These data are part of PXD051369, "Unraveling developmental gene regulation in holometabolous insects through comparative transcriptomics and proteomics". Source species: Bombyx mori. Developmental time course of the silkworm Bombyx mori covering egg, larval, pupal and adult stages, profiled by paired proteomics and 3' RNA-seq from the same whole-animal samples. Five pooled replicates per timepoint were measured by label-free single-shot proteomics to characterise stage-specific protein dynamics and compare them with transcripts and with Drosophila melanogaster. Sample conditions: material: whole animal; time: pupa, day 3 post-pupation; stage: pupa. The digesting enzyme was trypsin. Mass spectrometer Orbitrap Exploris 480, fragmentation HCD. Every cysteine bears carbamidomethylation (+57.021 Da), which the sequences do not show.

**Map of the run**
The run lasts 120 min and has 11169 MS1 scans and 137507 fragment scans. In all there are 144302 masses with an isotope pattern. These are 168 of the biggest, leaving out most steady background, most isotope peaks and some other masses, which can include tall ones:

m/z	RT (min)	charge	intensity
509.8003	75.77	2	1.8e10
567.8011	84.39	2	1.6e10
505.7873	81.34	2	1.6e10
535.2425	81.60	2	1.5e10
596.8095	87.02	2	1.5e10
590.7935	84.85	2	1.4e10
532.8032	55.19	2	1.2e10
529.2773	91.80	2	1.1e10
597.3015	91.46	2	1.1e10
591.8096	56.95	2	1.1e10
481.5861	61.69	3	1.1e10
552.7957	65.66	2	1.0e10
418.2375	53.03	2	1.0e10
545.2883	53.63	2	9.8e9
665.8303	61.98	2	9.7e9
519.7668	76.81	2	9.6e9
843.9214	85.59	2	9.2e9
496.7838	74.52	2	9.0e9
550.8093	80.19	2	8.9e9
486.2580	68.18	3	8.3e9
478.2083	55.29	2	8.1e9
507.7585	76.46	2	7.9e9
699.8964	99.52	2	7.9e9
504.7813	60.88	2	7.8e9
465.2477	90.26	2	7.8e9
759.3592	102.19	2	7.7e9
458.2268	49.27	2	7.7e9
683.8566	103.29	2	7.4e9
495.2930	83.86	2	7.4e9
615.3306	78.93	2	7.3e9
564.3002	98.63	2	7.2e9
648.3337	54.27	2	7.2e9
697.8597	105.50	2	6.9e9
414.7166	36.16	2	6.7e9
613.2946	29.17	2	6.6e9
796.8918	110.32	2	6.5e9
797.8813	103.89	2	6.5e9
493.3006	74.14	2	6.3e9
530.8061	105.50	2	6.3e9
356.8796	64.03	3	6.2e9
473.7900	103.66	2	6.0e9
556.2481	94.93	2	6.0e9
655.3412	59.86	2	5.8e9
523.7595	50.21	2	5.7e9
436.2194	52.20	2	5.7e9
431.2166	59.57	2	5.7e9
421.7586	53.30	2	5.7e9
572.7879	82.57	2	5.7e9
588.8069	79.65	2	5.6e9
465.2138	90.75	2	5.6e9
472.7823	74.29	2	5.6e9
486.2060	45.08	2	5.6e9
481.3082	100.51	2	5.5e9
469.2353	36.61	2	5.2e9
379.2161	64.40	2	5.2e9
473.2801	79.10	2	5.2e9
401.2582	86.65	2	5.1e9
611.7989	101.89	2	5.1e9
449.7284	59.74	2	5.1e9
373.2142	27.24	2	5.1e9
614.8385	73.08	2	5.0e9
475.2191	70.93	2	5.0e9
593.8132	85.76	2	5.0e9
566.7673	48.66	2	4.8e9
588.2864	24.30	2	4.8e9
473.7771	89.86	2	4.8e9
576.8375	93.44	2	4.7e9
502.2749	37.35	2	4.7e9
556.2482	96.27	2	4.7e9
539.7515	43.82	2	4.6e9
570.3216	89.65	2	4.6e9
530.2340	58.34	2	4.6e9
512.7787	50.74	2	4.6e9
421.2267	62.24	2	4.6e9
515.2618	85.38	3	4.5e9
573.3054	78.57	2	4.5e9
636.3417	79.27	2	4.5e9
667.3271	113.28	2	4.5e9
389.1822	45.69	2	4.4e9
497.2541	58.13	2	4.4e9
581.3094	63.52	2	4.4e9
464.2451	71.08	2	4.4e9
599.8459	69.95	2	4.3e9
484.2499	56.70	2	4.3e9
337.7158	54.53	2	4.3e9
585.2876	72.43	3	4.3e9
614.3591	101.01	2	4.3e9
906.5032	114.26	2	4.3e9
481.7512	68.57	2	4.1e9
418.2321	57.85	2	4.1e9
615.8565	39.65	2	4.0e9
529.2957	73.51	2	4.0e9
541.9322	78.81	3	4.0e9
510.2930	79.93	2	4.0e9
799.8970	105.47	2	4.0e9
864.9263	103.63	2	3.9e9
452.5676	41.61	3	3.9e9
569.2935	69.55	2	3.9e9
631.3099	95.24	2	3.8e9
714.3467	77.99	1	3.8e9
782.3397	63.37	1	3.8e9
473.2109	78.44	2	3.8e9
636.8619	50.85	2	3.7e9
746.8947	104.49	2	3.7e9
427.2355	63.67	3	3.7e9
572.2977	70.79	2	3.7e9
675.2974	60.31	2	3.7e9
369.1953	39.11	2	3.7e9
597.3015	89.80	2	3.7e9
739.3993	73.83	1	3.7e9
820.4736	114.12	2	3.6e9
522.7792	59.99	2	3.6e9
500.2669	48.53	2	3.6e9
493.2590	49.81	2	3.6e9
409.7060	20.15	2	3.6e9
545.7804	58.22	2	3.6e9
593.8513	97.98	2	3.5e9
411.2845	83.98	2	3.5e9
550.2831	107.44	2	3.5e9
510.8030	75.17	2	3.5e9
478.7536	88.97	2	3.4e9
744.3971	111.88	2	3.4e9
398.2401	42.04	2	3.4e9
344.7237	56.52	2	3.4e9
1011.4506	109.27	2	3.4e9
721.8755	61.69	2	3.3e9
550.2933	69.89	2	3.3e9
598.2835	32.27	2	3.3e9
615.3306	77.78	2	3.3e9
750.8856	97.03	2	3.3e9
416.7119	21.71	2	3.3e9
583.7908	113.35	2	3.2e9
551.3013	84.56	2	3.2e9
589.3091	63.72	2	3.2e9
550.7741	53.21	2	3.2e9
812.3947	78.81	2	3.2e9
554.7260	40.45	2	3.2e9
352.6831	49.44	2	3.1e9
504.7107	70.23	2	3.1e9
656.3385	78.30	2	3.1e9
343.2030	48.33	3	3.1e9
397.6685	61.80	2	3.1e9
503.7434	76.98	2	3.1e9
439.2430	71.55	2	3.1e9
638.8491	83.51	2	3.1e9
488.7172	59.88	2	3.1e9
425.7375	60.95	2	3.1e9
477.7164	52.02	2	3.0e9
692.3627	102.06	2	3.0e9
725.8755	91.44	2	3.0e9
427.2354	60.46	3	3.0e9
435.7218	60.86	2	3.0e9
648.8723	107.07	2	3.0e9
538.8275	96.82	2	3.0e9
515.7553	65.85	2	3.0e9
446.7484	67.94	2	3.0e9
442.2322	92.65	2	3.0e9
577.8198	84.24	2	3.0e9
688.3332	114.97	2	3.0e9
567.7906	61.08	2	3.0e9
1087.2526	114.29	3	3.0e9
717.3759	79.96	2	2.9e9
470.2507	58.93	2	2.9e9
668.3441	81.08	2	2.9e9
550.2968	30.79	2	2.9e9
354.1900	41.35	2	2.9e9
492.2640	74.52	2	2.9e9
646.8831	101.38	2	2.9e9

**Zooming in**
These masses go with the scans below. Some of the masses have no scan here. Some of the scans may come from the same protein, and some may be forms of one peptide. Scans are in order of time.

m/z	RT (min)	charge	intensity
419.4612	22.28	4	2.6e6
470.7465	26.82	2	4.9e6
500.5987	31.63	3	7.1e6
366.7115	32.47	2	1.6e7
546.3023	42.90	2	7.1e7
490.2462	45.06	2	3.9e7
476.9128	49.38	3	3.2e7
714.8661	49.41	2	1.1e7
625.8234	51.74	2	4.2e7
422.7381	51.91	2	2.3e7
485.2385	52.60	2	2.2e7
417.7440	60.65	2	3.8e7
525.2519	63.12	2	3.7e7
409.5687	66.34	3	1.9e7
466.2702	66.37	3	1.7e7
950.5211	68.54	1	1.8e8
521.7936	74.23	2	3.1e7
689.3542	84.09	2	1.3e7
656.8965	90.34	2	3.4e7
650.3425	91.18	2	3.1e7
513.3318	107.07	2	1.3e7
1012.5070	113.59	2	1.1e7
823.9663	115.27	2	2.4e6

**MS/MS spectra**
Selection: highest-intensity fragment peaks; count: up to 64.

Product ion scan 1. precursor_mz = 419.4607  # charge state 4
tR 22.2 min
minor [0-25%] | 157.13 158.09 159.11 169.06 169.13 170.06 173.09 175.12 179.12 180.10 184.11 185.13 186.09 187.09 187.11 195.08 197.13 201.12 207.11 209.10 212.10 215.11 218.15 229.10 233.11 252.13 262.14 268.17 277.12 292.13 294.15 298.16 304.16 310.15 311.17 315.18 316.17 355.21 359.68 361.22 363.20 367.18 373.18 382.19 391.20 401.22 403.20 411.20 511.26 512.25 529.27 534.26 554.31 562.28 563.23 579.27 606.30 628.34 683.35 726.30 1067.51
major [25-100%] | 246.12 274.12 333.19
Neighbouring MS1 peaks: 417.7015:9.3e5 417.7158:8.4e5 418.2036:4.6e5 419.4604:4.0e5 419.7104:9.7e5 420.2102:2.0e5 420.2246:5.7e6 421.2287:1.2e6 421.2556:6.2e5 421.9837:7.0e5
First choice: LANTAHPDTAEAQHAK
Match confidence: 90%
Protein: Exportin-1/Importin-beta-like domain-containing protein (A0A8R2QW46)
Fragment ions: a2 = 157.13 | b2 = 185.13 | y2-NH3 = 201.12 | y2 = 218.15 | y7+++ = 252.13 | y3 = 355.21 | y10++ = 534.26 | y5 = 554.31 | y6 = 683.35 | y10 = 1067.51

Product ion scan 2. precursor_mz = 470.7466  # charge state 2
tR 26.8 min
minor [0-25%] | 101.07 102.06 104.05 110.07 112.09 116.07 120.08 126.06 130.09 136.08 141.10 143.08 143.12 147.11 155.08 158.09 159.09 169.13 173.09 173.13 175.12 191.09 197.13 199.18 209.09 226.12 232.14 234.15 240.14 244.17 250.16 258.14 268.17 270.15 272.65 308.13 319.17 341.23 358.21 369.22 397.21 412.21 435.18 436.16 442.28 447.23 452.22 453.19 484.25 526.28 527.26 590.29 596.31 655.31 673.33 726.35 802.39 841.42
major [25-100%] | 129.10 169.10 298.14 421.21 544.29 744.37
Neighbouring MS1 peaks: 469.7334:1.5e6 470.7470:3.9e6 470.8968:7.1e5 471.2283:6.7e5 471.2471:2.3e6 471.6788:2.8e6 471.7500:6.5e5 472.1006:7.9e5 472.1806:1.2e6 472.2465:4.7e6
First choice: VPAEPGAGSR
Match confidence: 99%
Protein: UBX domain-containing protein (A0A8R2M3K9)
Fragment ions: E immonium = 102.06 | R-NH3 immonium = 112.09 | PA-CO internal = 141.10 | PG internal = 155.08 | y1-NH3 = 158.09 | PA internal = 169.10 | a2 = 169.13 | y1 = 175.12 | b2 = 197.13 | PGA internal = 226.12 | b3-H2O = 250.16 | b3 = 268.17 | y6++ = 272.65 | PAE internal = 298.14 | y3 = 319.17 | b4 = 397.21 | y9-H2O++ = 412.21 | y9++ = 421.21 | y5 = 447.23 | y6-H2O = 526.28 | y6-NH3 = 527.26 | y6 = 544.29 | y7-H2O = 655.31 | y7 = 673.33 | y8-H2O = 726.35 | y8 = 744.37 | y9 = 841.42

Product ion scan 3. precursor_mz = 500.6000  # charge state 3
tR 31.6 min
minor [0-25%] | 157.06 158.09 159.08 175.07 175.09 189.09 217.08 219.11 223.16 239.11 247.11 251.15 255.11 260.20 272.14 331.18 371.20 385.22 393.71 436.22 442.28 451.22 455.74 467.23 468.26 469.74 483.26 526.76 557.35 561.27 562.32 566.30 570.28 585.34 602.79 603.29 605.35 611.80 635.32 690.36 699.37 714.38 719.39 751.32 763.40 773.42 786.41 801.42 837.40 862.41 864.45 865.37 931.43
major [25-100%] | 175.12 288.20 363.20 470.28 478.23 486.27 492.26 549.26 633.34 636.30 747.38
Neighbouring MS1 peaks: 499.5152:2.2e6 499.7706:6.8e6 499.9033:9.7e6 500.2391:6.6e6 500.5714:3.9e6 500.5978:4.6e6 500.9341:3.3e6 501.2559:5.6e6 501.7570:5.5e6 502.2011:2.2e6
First choice: RDLTVESHNSTLK
Match confidence: 99%
Protein: UBX domain-containing protein (A0A8R2M3K9)
Fragment ions: b2-NH3 = 255.11 | y2 = 260.20 | b2 = 272.14 | b3 = 385.22 | y7++ = 393.71 | b4-H2O = 468.26 | b8++ = 469.74 | b4 = 486.27 | b9++ = 526.76 | a5 = 557.35 | b10-H2O++ = 561.27 | y5 = 562.32 | b10++ = 570.28 | b5 = 585.34 | b11-H2O++ = 611.80 | y6 = 699.37 | b6 = 714.38 | a7 = 773.42 | y7 = 786.41 | b7 = 801.42

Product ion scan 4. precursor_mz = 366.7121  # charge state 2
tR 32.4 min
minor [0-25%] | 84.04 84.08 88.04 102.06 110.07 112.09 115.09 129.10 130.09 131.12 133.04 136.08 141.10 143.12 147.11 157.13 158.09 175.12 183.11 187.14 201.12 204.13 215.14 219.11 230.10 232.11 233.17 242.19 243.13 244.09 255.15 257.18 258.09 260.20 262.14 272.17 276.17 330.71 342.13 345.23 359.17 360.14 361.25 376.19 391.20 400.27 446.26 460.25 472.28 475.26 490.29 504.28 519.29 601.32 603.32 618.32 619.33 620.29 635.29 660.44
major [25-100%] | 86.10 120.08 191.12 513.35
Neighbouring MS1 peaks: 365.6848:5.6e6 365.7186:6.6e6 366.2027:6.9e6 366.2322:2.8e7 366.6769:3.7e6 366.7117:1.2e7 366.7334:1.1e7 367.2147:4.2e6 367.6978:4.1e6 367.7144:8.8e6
First choice: not identified

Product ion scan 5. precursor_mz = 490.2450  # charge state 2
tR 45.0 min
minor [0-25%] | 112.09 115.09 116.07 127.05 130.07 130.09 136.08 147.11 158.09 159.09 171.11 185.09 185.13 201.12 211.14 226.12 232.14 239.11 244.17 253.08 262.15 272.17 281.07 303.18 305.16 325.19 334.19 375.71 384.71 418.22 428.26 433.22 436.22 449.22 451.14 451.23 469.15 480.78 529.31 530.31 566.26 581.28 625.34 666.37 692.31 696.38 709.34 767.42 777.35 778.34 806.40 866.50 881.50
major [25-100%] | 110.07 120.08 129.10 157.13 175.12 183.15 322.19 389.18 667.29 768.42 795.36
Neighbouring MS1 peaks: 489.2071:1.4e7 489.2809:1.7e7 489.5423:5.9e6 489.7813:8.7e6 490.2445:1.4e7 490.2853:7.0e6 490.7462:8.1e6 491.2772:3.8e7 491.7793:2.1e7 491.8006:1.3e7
First choice: AIQTDEFR
Match confidence: 98%
Protein: Carboxylic ester hydrolase (A0A8R2AXK6)
Fragment ions: R-NH3 immonium = 112.09 | F immonium = 120.08 | a2 = 157.13 | y1-NH3 = 158.09 | y1 = 175.12 | b2 = 185.13 | y2-NH3 = 305.16 | y2 = 322.19 | y6-H2O++ = 389.18 | y3-H2O = 433.22 | y3 = 451.23 | y4 = 566.26 | y6-H2O = 777.35 | y6-NH3 = 778.34 | y6 = 795.36
Probable co-eluting peptide: GDPQYWGR (2+, m/z 489.73): y2 = 232.14 | y3 = 418.22 | y4 = 581.28 | y5 = 709.34 | y6 = 806.40

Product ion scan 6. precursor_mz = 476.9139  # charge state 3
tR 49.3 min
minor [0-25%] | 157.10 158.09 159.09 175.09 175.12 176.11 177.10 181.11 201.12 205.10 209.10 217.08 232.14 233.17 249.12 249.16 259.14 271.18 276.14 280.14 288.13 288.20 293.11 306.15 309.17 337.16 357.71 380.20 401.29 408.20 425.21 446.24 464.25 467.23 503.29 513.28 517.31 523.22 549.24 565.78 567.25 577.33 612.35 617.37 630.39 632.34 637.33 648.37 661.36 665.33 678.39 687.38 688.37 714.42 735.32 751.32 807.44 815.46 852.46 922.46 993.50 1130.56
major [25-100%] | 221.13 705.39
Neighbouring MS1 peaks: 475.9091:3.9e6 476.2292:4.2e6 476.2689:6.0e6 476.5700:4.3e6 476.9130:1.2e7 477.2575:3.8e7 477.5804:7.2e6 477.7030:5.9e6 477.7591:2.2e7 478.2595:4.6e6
First choice: VGAAHADEGGYILR
Match confidence: 99%
Protein: Carboxylic ester hydrolase (A0A8R2AXK6)
Fragment ions: b2 = 157.10 | y1-NH3 = 158.09 | y1 = 175.12 | y2-NH3 = 271.18 | y2 = 288.20 | y3 = 401.29 | y10++ = 565.78 | y6-NH3 = 661.36 | y13++ = 665.33 | y6 = 678.39 | y7 = 807.44 | y8 = 922.46 | y9 = 993.50 | y10 = 1130.56
Probable co-eluting peptide: TFGALSTTR (2+, m/z 477.25): b2 = 249.12 | b3 = 306.15 | y4 = 464.25 | y5 = 577.33 | y6 = 648.37 | y7 = 705.39 | y8 = 852.46

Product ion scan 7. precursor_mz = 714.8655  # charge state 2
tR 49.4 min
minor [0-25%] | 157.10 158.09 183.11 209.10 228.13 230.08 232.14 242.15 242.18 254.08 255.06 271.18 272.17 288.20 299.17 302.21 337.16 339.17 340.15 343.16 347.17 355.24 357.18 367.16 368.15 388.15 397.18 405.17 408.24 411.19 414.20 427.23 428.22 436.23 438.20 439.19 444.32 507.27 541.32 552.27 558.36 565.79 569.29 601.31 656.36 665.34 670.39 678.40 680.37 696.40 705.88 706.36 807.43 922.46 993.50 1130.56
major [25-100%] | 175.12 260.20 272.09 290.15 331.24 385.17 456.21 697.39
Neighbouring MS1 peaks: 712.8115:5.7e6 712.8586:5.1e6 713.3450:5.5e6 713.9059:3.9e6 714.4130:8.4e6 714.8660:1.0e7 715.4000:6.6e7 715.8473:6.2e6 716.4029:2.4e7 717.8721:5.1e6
Same neutral mass as scan 6, at another charge and at about the same time. The peaks in common include scan 6's y2, y6, y7, y8, y9, y10, y10++ and y13++.
First choice: VGAAHADEGGYILR
Match confidence: 99%
Protein: Carboxylic ester hydrolase (A0A8R2AXK6)
Fragment ions: b2 = 157.10 | y1-NH3 = 158.09 | y1 = 175.12 | b3 = 228.13 | y2-NH3 = 271.18 | y2 = 288.20 | b4 = 299.17 | b8-H2O++ = 367.16 | a5 = 408.24 | b5 = 436.23 | b6 = 507.27 | y10++ = 565.79 | y11++ = 601.31 | y13++ = 665.34 | y6 = 678.40 | precursor-NH3++ = 706.36 | y7 = 807.43 | y8 = 922.46 | y9 = 993.50 | y10 = 1130.56

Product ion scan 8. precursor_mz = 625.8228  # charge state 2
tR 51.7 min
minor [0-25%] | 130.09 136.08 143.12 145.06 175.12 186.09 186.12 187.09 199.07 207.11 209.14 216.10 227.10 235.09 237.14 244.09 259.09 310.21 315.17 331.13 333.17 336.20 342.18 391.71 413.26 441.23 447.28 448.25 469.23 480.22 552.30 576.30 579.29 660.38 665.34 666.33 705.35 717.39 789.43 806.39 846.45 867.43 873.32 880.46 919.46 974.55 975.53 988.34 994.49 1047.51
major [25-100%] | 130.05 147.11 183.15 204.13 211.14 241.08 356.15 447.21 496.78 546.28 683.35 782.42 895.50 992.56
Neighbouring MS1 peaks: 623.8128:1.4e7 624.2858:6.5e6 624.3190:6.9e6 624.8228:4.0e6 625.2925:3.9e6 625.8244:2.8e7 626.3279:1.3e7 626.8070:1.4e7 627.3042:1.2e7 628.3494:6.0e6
First choice: [Acetyl]-SEPIVHVNEGK
Match confidence: 99%
Protein: Carboxylic ester hydrolase (A0A8R2AXK6)
Fragment ions: b1 = 130.05 | y1-NH3 = 130.09 | y1 = 147.11 | PI-CO internal = 183.15 | y2-H2O = 186.12 | y2 = 204.13 | VH-CO internal = 209.14 | PI internal = 211.14 | NE-CO internal = 216.10 | EP internal = 227.10 | VH internal = 237.14 | b2-H2O = 241.08 | NE internal = 244.09 | b2 = 259.09 | PIV internal = 310.21 | y3-H2O = 315.17 | y3 = 333.17 | VHV internal = 336.20 | y6++ = 342.18 | b3 = 356.15 | y7++ = 391.71 | a4 = 441.23 | y8++ = 448.25 | b4 = 469.23 | HVNE internal = 480.22 | y9++ = 496.78 | y10-H2O++ = 552.30 | PIVHVN internal = 660.38 | y6-H2O = 665.34 | y6 = 683.35 | b6 = 705.35 | y7 = 782.42 | y8 = 895.50 | y9-H2O = 974.55 | y9-NH3 = 975.53 | y9 = 992.56 | b9 = 1047.51

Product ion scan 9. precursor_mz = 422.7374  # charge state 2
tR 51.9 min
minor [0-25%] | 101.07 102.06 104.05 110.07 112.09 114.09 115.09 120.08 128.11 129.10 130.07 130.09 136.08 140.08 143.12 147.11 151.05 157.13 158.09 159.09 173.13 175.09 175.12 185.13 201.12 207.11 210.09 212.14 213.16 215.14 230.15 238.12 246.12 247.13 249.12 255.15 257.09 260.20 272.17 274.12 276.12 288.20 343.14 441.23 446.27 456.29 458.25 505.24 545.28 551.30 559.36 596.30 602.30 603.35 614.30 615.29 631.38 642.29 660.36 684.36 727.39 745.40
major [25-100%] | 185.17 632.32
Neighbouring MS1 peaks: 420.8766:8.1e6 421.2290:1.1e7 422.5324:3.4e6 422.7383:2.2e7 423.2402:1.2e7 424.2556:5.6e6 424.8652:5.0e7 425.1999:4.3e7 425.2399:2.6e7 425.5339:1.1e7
First choice: VISSWPR
Match confidence: 99%
Protein: UBX domain-containing protein (A0A8R2M3K9)
Fragment ions: R-NH3 immonium = 112.09 | y1-NH3 = 158.09 | W immonium = 159.09 | IS-CO internal = 173.13 | y1 = 175.12 | a2 = 185.17 | IS internal = 201.12 | b2 = 213.16 | SW-CO internal = 246.12 | y2-NH3 = 255.15 | y2 = 272.17 | SW internal = 274.12 | y3-NH3 = 441.23 | y3 = 458.25 | y4 = 545.28 | y5-H2O = 614.30 | y5-NH3 = 615.29 | y5 = 632.32 | y6-H2O = 727.39 | y6 = 745.40

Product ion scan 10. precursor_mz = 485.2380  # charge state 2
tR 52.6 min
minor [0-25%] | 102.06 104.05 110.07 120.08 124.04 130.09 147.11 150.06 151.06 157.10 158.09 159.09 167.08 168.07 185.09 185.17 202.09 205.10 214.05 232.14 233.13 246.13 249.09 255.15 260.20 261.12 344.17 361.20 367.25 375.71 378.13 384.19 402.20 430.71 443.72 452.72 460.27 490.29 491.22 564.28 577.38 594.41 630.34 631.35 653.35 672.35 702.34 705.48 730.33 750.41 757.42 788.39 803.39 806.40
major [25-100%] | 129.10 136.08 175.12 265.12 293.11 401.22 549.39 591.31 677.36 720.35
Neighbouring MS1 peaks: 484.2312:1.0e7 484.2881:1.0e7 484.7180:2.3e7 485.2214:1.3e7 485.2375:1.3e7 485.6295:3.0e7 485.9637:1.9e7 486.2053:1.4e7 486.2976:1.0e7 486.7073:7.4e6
First choice: YELYPER
Match confidence: 99%
Protein: Carboxylic ester hydrolase (A0A8R2AXK6)
Fragment ions: E immonium = 102.06 | Y immonium = 136.08 | y1-NH3 = 158.09 | y1 = 175.12 | a2 = 265.12 | b2 = 293.11 | y3-NH3 = 384.19 | y3 = 401.22 | y4 = 564.28 | y5 = 677.36 | y6-H2O = 788.39 | y6 = 806.40

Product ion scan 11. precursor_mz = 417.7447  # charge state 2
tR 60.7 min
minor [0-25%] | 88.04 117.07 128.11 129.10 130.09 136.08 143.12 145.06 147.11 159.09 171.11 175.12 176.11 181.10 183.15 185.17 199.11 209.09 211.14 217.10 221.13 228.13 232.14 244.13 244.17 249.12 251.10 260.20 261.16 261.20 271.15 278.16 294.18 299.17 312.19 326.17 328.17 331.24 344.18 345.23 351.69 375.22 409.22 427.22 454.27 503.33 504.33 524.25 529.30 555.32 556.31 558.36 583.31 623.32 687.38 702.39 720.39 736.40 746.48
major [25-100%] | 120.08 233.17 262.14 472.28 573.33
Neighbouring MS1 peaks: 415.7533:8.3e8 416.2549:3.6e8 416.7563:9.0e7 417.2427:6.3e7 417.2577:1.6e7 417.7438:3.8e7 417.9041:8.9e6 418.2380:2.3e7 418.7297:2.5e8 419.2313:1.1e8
First choice: not identified

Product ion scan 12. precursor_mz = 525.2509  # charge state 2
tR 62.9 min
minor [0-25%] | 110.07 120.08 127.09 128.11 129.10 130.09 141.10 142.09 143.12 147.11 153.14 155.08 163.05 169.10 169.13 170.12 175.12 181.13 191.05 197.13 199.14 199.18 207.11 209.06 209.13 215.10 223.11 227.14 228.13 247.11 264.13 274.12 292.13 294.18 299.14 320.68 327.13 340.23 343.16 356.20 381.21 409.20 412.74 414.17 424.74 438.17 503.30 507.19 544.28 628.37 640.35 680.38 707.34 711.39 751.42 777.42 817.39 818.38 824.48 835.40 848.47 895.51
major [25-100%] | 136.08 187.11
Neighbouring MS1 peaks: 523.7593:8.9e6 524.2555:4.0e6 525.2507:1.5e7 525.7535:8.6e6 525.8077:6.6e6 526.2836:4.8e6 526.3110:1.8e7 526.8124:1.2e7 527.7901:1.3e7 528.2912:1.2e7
First choice: DVQYYSFK
Match confidence: 99%
Protein: Carboxylic ester hydrolase (A0A8R2AXK6)
Fragment ions: F immonium = 120.08 | y1-H2O = 129.10 | y1-NH3 = 130.09 | Y immonium = 136.08 | y1 = 147.11 | a2 = 187.11 | b2 = 215.10 | VQ internal = 228.13 | QY-CO internal = 264.13 | QY internal = 292.13 | y2 = 294.18 | YY-CO internal = 299.14 | YY internal = 327.13 | b3 = 343.16 | y3 = 381.21 | y6-H2O++ = 409.20 | YYS internal = 414.17 | y4 = 544.28 | y5 = 707.34 | y6-H2O = 817.39 | y6-NH3 = 818.38 | y6 = 835.40

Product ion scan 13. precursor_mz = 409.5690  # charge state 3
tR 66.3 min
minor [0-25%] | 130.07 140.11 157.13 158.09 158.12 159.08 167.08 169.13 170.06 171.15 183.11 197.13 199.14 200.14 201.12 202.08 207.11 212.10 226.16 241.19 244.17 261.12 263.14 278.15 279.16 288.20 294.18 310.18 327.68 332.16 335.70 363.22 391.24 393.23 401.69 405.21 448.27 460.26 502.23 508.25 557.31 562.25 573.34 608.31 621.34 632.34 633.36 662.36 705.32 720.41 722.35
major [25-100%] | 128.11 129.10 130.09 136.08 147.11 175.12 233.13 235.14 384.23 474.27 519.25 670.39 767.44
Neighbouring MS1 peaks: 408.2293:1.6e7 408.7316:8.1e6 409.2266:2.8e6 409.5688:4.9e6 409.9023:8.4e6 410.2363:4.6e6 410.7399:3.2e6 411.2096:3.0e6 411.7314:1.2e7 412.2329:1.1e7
First choice: PYAKPPVGELR
Match confidence: 99%
Protein: Carboxylic ester hydrolase (A0A8R2AXK6)
Fragment ions: Y immonium = 136.08 | y1-NH3 = 158.09 | y1 = 175.12 | a2 = 233.13 | b2 = 261.12 | b5++ = 279.16 | y2 = 288.20 | PPV internal = 294.18 | b6++ = 327.68 | b3 = 332.16 | y6++ = 335.70 | y7++ = 384.23 | y8++ = 448.27 | b4 = 460.26 | y4 = 474.27 | b5 = 557.31 | y5 = 573.34 | y6 = 670.39 | y7 = 767.44

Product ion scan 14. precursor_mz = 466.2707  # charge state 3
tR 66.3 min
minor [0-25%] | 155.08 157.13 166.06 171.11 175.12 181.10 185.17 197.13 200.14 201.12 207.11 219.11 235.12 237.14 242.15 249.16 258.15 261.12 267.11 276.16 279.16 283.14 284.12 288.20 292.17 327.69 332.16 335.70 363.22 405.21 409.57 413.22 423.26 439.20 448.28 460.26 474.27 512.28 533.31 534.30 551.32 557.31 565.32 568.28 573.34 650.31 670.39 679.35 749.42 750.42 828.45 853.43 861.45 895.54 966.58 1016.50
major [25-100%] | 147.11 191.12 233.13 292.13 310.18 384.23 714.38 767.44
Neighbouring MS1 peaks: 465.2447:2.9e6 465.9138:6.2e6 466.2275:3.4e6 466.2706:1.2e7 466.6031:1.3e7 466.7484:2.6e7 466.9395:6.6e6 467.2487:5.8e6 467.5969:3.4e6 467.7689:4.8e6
Compared with scan 13, this peptide measures about 170.11 Da heavier. The two peak together, so the shorter may have broken off the longer in the ion source. Shared peaks include scan 13's y1, y2, y4, y5, y6, y6++, y7 and y7++.
First choice: GIPYAKPPVGELR
Match confidence: 99%
Protein: Carboxylic ester hydrolase (A0A8R2AXK6)
Fragment ions: b2 = 171.11 | y1 = 175.12 | y2 = 288.20 | PYA internal = 332.16 | y6++ = 335.70 | y7++ = 384.23 | y11+++ = 409.57 | b4-H2O = 413.22 | PYAK internal = 460.26 | y4 = 474.27 | PYAKP internal = 557.31 | y10++ = 565.32 | y5 = 573.34 | y6 = 670.39 | y7-NH3 = 750.42 | y7 = 767.44 | y8 = 895.54 | y9 = 966.58

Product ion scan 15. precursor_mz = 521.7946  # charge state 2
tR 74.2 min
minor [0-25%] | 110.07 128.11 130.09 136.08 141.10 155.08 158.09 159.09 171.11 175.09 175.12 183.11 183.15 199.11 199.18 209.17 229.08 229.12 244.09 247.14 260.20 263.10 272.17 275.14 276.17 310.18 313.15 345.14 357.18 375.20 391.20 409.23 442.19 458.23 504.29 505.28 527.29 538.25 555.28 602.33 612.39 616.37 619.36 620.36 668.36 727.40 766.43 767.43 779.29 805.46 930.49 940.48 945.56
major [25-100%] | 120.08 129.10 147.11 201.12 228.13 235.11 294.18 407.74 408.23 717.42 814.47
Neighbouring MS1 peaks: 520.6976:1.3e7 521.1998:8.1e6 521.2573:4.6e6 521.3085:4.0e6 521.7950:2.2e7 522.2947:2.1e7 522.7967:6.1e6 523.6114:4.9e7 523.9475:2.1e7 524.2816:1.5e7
First choice: DLPTNELIK
Match confidence: 85%
Protein: Carboxylic ester hydrolase (A0A8R2AXK6)
Fragment ions: y1-H2O = 129.10 | y1-NH3 = 130.09 | y1 = 147.11 | a2 = 201.12 | b2 = 229.12 | y2 = 260.20 | PTN internal = 313.15 | TNE internal = 345.14 | NEL internal = 357.18 | y7++ = 407.74 | PTNE internal = 442.19 | TNEL internal = 458.23 | PTNEL internal = 555.28 | y5 = 616.37 | PTNELI internal = 668.36 | y6 = 717.42 | y7 = 814.47

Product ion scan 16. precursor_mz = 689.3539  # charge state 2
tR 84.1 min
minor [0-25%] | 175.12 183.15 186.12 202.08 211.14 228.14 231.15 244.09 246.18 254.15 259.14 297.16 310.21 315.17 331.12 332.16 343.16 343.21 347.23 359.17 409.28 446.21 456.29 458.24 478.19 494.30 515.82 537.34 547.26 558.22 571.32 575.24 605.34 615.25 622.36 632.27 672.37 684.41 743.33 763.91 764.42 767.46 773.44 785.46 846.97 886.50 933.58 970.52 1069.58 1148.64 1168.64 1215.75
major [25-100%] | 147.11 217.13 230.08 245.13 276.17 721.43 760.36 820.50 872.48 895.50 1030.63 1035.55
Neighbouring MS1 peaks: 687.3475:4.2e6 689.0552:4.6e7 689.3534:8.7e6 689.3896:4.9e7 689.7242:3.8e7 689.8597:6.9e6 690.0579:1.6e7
First choice: NDIYSLTDIPAR
Match confidence: 99%
Protein: UBX domain-containing protein (A0A8R2M3K9)
Fragment ions: y1 = 175.12 | a2 = 202.08 | b2 = 230.08 | a3 = 315.17 | b3 = 343.16 | y3 = 343.21 | y4 = 456.29 | y5 = 571.32 | b5-H2O = 575.24 | y6 = 672.37 | y7 = 785.46 | y8 = 872.48 | y9 = 1035.55 | y10 = 1148.64
Probable co-eluting peptide: FKPFSNEGKPLVVQFTVK (3+, m/z 689.06): y1 = 147.11 | y2 = 246.18 | b2 = 276.17 | y3 = 347.23 | y4 = 494.30 | y5 = 622.36 | y6 = 721.43 | y7 = 820.50 | y8 = 933.58 | y9 = 1030.63 | y11 = 1215.75

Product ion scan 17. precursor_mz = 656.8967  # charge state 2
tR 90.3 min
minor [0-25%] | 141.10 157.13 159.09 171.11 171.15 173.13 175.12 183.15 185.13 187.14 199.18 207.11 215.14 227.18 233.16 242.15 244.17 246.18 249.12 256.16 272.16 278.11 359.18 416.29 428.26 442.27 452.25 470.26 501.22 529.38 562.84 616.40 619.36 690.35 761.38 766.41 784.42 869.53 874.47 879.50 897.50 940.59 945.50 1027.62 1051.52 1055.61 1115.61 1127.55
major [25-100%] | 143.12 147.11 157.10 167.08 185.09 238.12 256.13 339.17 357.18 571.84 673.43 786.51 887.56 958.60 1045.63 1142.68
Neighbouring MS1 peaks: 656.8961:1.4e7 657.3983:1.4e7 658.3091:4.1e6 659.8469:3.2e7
First choice: AVPSATLGSLGLVK
Match confidence: 99%
Protein: UBX domain-containing protein (A0A8R2M3K9)
Fragment ions: a2 = 143.12 | y1 = 147.11 | PS-CO internal = 157.10 | PS-H2O internal = 167.08 | b2 = 171.11 | PS internal = 185.09 | TL-CO internal = 187.14 | TL internal = 215.14 | PSA-H2O internal = 238.12 | y2 = 246.18 | PSA internal = 256.13 | TLG internal = 272.16 | PSAT internal = 357.18 | y4 = 416.29 | PSATL internal = 470.26 | y5 = 529.38 | y12-H2O++ = 562.84 | y12++ = 571.84 | y6 = 616.40 | y7 = 673.43 | b9-H2O = 766.41 | b9 = 784.42 | y8 = 786.51 | b10-H2O = 879.50 | y9 = 887.56 | b10 = 897.50 | y10-H2O = 940.59 | y10 = 958.60 | y11-H2O = 1027.62 | y11 = 1045.63 | y12 = 1142.68

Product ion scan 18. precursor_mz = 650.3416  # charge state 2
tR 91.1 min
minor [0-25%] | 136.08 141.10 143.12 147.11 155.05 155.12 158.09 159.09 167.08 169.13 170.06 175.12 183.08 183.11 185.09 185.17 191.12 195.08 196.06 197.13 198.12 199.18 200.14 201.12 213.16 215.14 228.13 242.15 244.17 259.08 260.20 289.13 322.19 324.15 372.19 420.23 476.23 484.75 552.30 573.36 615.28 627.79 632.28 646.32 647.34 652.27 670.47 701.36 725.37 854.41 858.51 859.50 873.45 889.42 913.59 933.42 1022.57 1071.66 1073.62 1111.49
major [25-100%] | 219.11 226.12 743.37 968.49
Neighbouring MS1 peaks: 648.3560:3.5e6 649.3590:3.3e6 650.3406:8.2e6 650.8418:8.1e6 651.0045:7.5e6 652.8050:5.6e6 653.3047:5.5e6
First choice: FAIPQPPESWK
Match confidence: 99%
Protein: Carboxylic ester hydrolase (A0A8R2AXK6)
Fragment ions: y1 = 147.11 | W immonium = 159.09 | a2 = 191.12 | PQ-CO internal = 198.12 | b2 = 219.11 | PQ internal = 226.12 | PPE internal = 324.15 | y6++ = 372.19 | y3 = 420.23 | y8-NH3++ = 476.23 | y8++ = 484.75 | y5 = 646.32 | y6-H2O = 725.37 | y6 = 743.37 | y7-NH3 = 854.41 | y8 = 968.49

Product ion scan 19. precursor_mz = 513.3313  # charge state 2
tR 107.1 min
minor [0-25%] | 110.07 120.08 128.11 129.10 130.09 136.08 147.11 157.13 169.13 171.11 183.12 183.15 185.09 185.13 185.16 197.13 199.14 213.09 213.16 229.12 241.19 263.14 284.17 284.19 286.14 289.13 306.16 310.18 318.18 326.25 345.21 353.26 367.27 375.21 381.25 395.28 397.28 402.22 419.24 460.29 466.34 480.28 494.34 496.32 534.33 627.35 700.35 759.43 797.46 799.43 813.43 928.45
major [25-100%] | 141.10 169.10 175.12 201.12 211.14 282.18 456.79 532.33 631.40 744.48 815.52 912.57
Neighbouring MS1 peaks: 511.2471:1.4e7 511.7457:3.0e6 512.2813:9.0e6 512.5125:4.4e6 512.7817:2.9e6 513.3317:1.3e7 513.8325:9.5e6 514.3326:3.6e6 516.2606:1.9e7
First choice: LPALVIIMR
Match confidence: 99%
Protein: UBX domain-containing protein (A0A8R2M3K9)
Fragment ions: PA-CO internal = 141.10 | AL-CO internal = 157.13 | PA internal = 169.10 | y1 = 175.12 | a2 = 183.15 | AL internal = 185.13 | LV-CO internal = 185.16 | b2 = 211.14 | LV internal = 213.16 | b3 = 282.18 | y2-NH3 = 289.13 | y2 = 306.16 | LVI internal = 326.25 | PALV internal = 381.25 | ALVI internal = 397.28 | y3-NH3 = 402.22 | y3 = 419.24 | y8++ = 456.79 | a5 = 466.34 | b5 = 494.34 | y4 = 532.33 | y5 = 631.40 | y6 = 744.48 | y7 = 815.52 | y8 = 912.57
Probable co-eluting peptide: DLGLFGLYK (2+, m/z 513.29): y1 = 147.11 | b2 = 229.12 | b3 = 286.14 | y2 = 310.18 | y4 = 480.28 | y5 = 627.35 | y7 = 797.46

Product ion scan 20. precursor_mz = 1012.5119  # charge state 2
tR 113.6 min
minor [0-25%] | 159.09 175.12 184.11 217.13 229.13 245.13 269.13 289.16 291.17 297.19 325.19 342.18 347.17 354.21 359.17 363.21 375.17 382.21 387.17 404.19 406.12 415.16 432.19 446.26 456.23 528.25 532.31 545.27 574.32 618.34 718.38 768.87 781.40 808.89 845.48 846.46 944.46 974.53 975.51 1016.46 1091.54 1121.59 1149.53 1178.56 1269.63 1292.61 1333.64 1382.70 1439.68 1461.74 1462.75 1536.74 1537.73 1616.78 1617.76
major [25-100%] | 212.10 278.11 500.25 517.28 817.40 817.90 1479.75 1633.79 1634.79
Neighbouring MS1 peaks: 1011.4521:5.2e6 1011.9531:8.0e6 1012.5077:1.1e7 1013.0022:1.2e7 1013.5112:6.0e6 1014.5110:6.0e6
First choice: YGPNIPNFFEGTLQDAIK
Match confidence: 90%
Protein: UBX domain-containing protein (A0A8R2M3K9)
Fragment ions: a4 = 404.19 | b4-NH3 = 415.16 | b4 = 432.19 | y4 = 446.26 | a5 = 517.28 | b5-NH3 = 528.25 | b5 = 545.27 | y5 = 574.32 | y8 = 845.48 | y9 = 974.53 | y10 = 1121.59 | y12 = 1382.70 | y13-H2O = 1461.74 | y13-NH3 = 1462.75 | y13 = 1479.75

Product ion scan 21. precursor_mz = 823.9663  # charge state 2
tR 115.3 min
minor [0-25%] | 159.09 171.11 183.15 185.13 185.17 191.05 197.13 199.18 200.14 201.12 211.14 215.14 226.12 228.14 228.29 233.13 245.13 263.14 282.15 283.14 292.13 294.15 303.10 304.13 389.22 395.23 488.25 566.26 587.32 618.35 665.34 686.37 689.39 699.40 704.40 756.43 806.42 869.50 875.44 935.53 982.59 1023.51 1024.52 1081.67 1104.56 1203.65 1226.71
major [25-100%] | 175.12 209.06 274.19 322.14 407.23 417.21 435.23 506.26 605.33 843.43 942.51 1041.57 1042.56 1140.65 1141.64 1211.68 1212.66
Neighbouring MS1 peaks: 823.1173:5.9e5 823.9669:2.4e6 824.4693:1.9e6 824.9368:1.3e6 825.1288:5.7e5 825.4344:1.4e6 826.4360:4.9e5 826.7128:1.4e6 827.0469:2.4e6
First choice: EGLLMVLLGPQVLDK with a sodium ion in place of a proton (+21.982 Da) (unlocalised)
Match confidence: 90%
Protein: Carboxylic ester hydrolase (A0A8R2AXK6)
Fragment ions: b2-H2O = 191.05 | b2 = 209.06 | GPQ internal = 283.14 | a3 = 294.15 | b3-H2O = 304.13 | b3 = 322.14 | a4 = 407.23 | b4-H2O = 417.21 | b4 = 435.23 | b5 = 566.26 | b6 = 665.34 | y6 = 699.40 | y7 = 756.43 | y8 = 869.50 | y9 = 982.59 | y10 = 1081.67

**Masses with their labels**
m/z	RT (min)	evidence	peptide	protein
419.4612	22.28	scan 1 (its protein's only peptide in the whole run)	LANTAHPDTAEAQHAK	Exportin-1/Importin-beta-like domain-containing protein (A0A8R2QW46) (rests on one peptide)
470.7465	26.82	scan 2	VPAEPGAGSR	UBX domain-containing protein (A0A8R2M3K9)
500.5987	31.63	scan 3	RDLTVESHNSTLK	UBX domain-containing protein (A0A8R2M3K9)
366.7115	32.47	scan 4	unknown	-
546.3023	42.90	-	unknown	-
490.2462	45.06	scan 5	AIQTDEFR	Carboxylic ester hydrolase (A0A8R2AXK6)
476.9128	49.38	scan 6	VGAAHADEGGYILR	Carboxylic ester hydrolase (A0A8R2AXK6)
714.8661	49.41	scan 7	VGAAHADEGGYILR	Carboxylic ester hydrolase (A0A8R2AXK6)
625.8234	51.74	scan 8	[Acetyl]-SEPIVHVNEGK	Carboxylic ester hydrolase (A0A8R2AXK6)
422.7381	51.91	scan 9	VISSWPR	UBX domain-containing protein (A0A8R2M3K9)
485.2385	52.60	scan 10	YELYPER	Carboxylic ester hydrolase (A0A8R2AXK6)
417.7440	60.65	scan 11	unknown	-
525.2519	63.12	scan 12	DVQYYSFK	Carboxylic ester hydrolase (A0A8R2AXK6)
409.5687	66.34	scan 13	PYAKPPVGELR	Carboxylic ester hydrolase (A0A8R2AXK6)
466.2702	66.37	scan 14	GIPYAKPPVGELR	Carboxylic ester hydrolase (A0A8R2AXK6)
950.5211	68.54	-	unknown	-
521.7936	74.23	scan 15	DLPTNELIK	Carboxylic ester hydrolase (A0A8R2AXK6)
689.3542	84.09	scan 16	NDIYSLTDIPAR	UBX domain-containing protein (A0A8R2M3K9)
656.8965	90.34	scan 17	AVPSATLGSLGLVK	UBX domain-containing protein (A0A8R2M3K9)
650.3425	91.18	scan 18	FAIPQPPESWK	Carboxylic ester hydrolase (A0A8R2AXK6)
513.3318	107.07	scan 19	LPALVIIMR	UBX domain-containing protein (A0A8R2M3K9)
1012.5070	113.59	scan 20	YGPNIPNFFEGTLQDAIK	UBX domain-containing protein (A0A8R2M3K9)
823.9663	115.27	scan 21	EGLLMVLLGPQVLDK, carrying a sodium ion in place of a proton (+21.982 Da) at an undetermined site	Carboxylic ester hydrolase (A0A8R2AXK6)

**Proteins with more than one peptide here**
- Scans 2, 3, 9, 16, 17, 19 and 20: 7 peptides of UBX domain-containing protein (A0A8R2M3K9). These scans cover residues 149-162, 215-226, 343-360, 446-454, 563-572 and 618-637 of its 652 residues.
- Scans 5, 6, 7, 8, 10, 12, 13, 14, 15, 18 and 21: 10 peptides of Carboxylic ester hydrolase (A0A8R2AXK6). These scans cover residues 2-12, 23-54, 258-266, 271-278, 325-339, 434-447 and 512-518 of its 533 residues.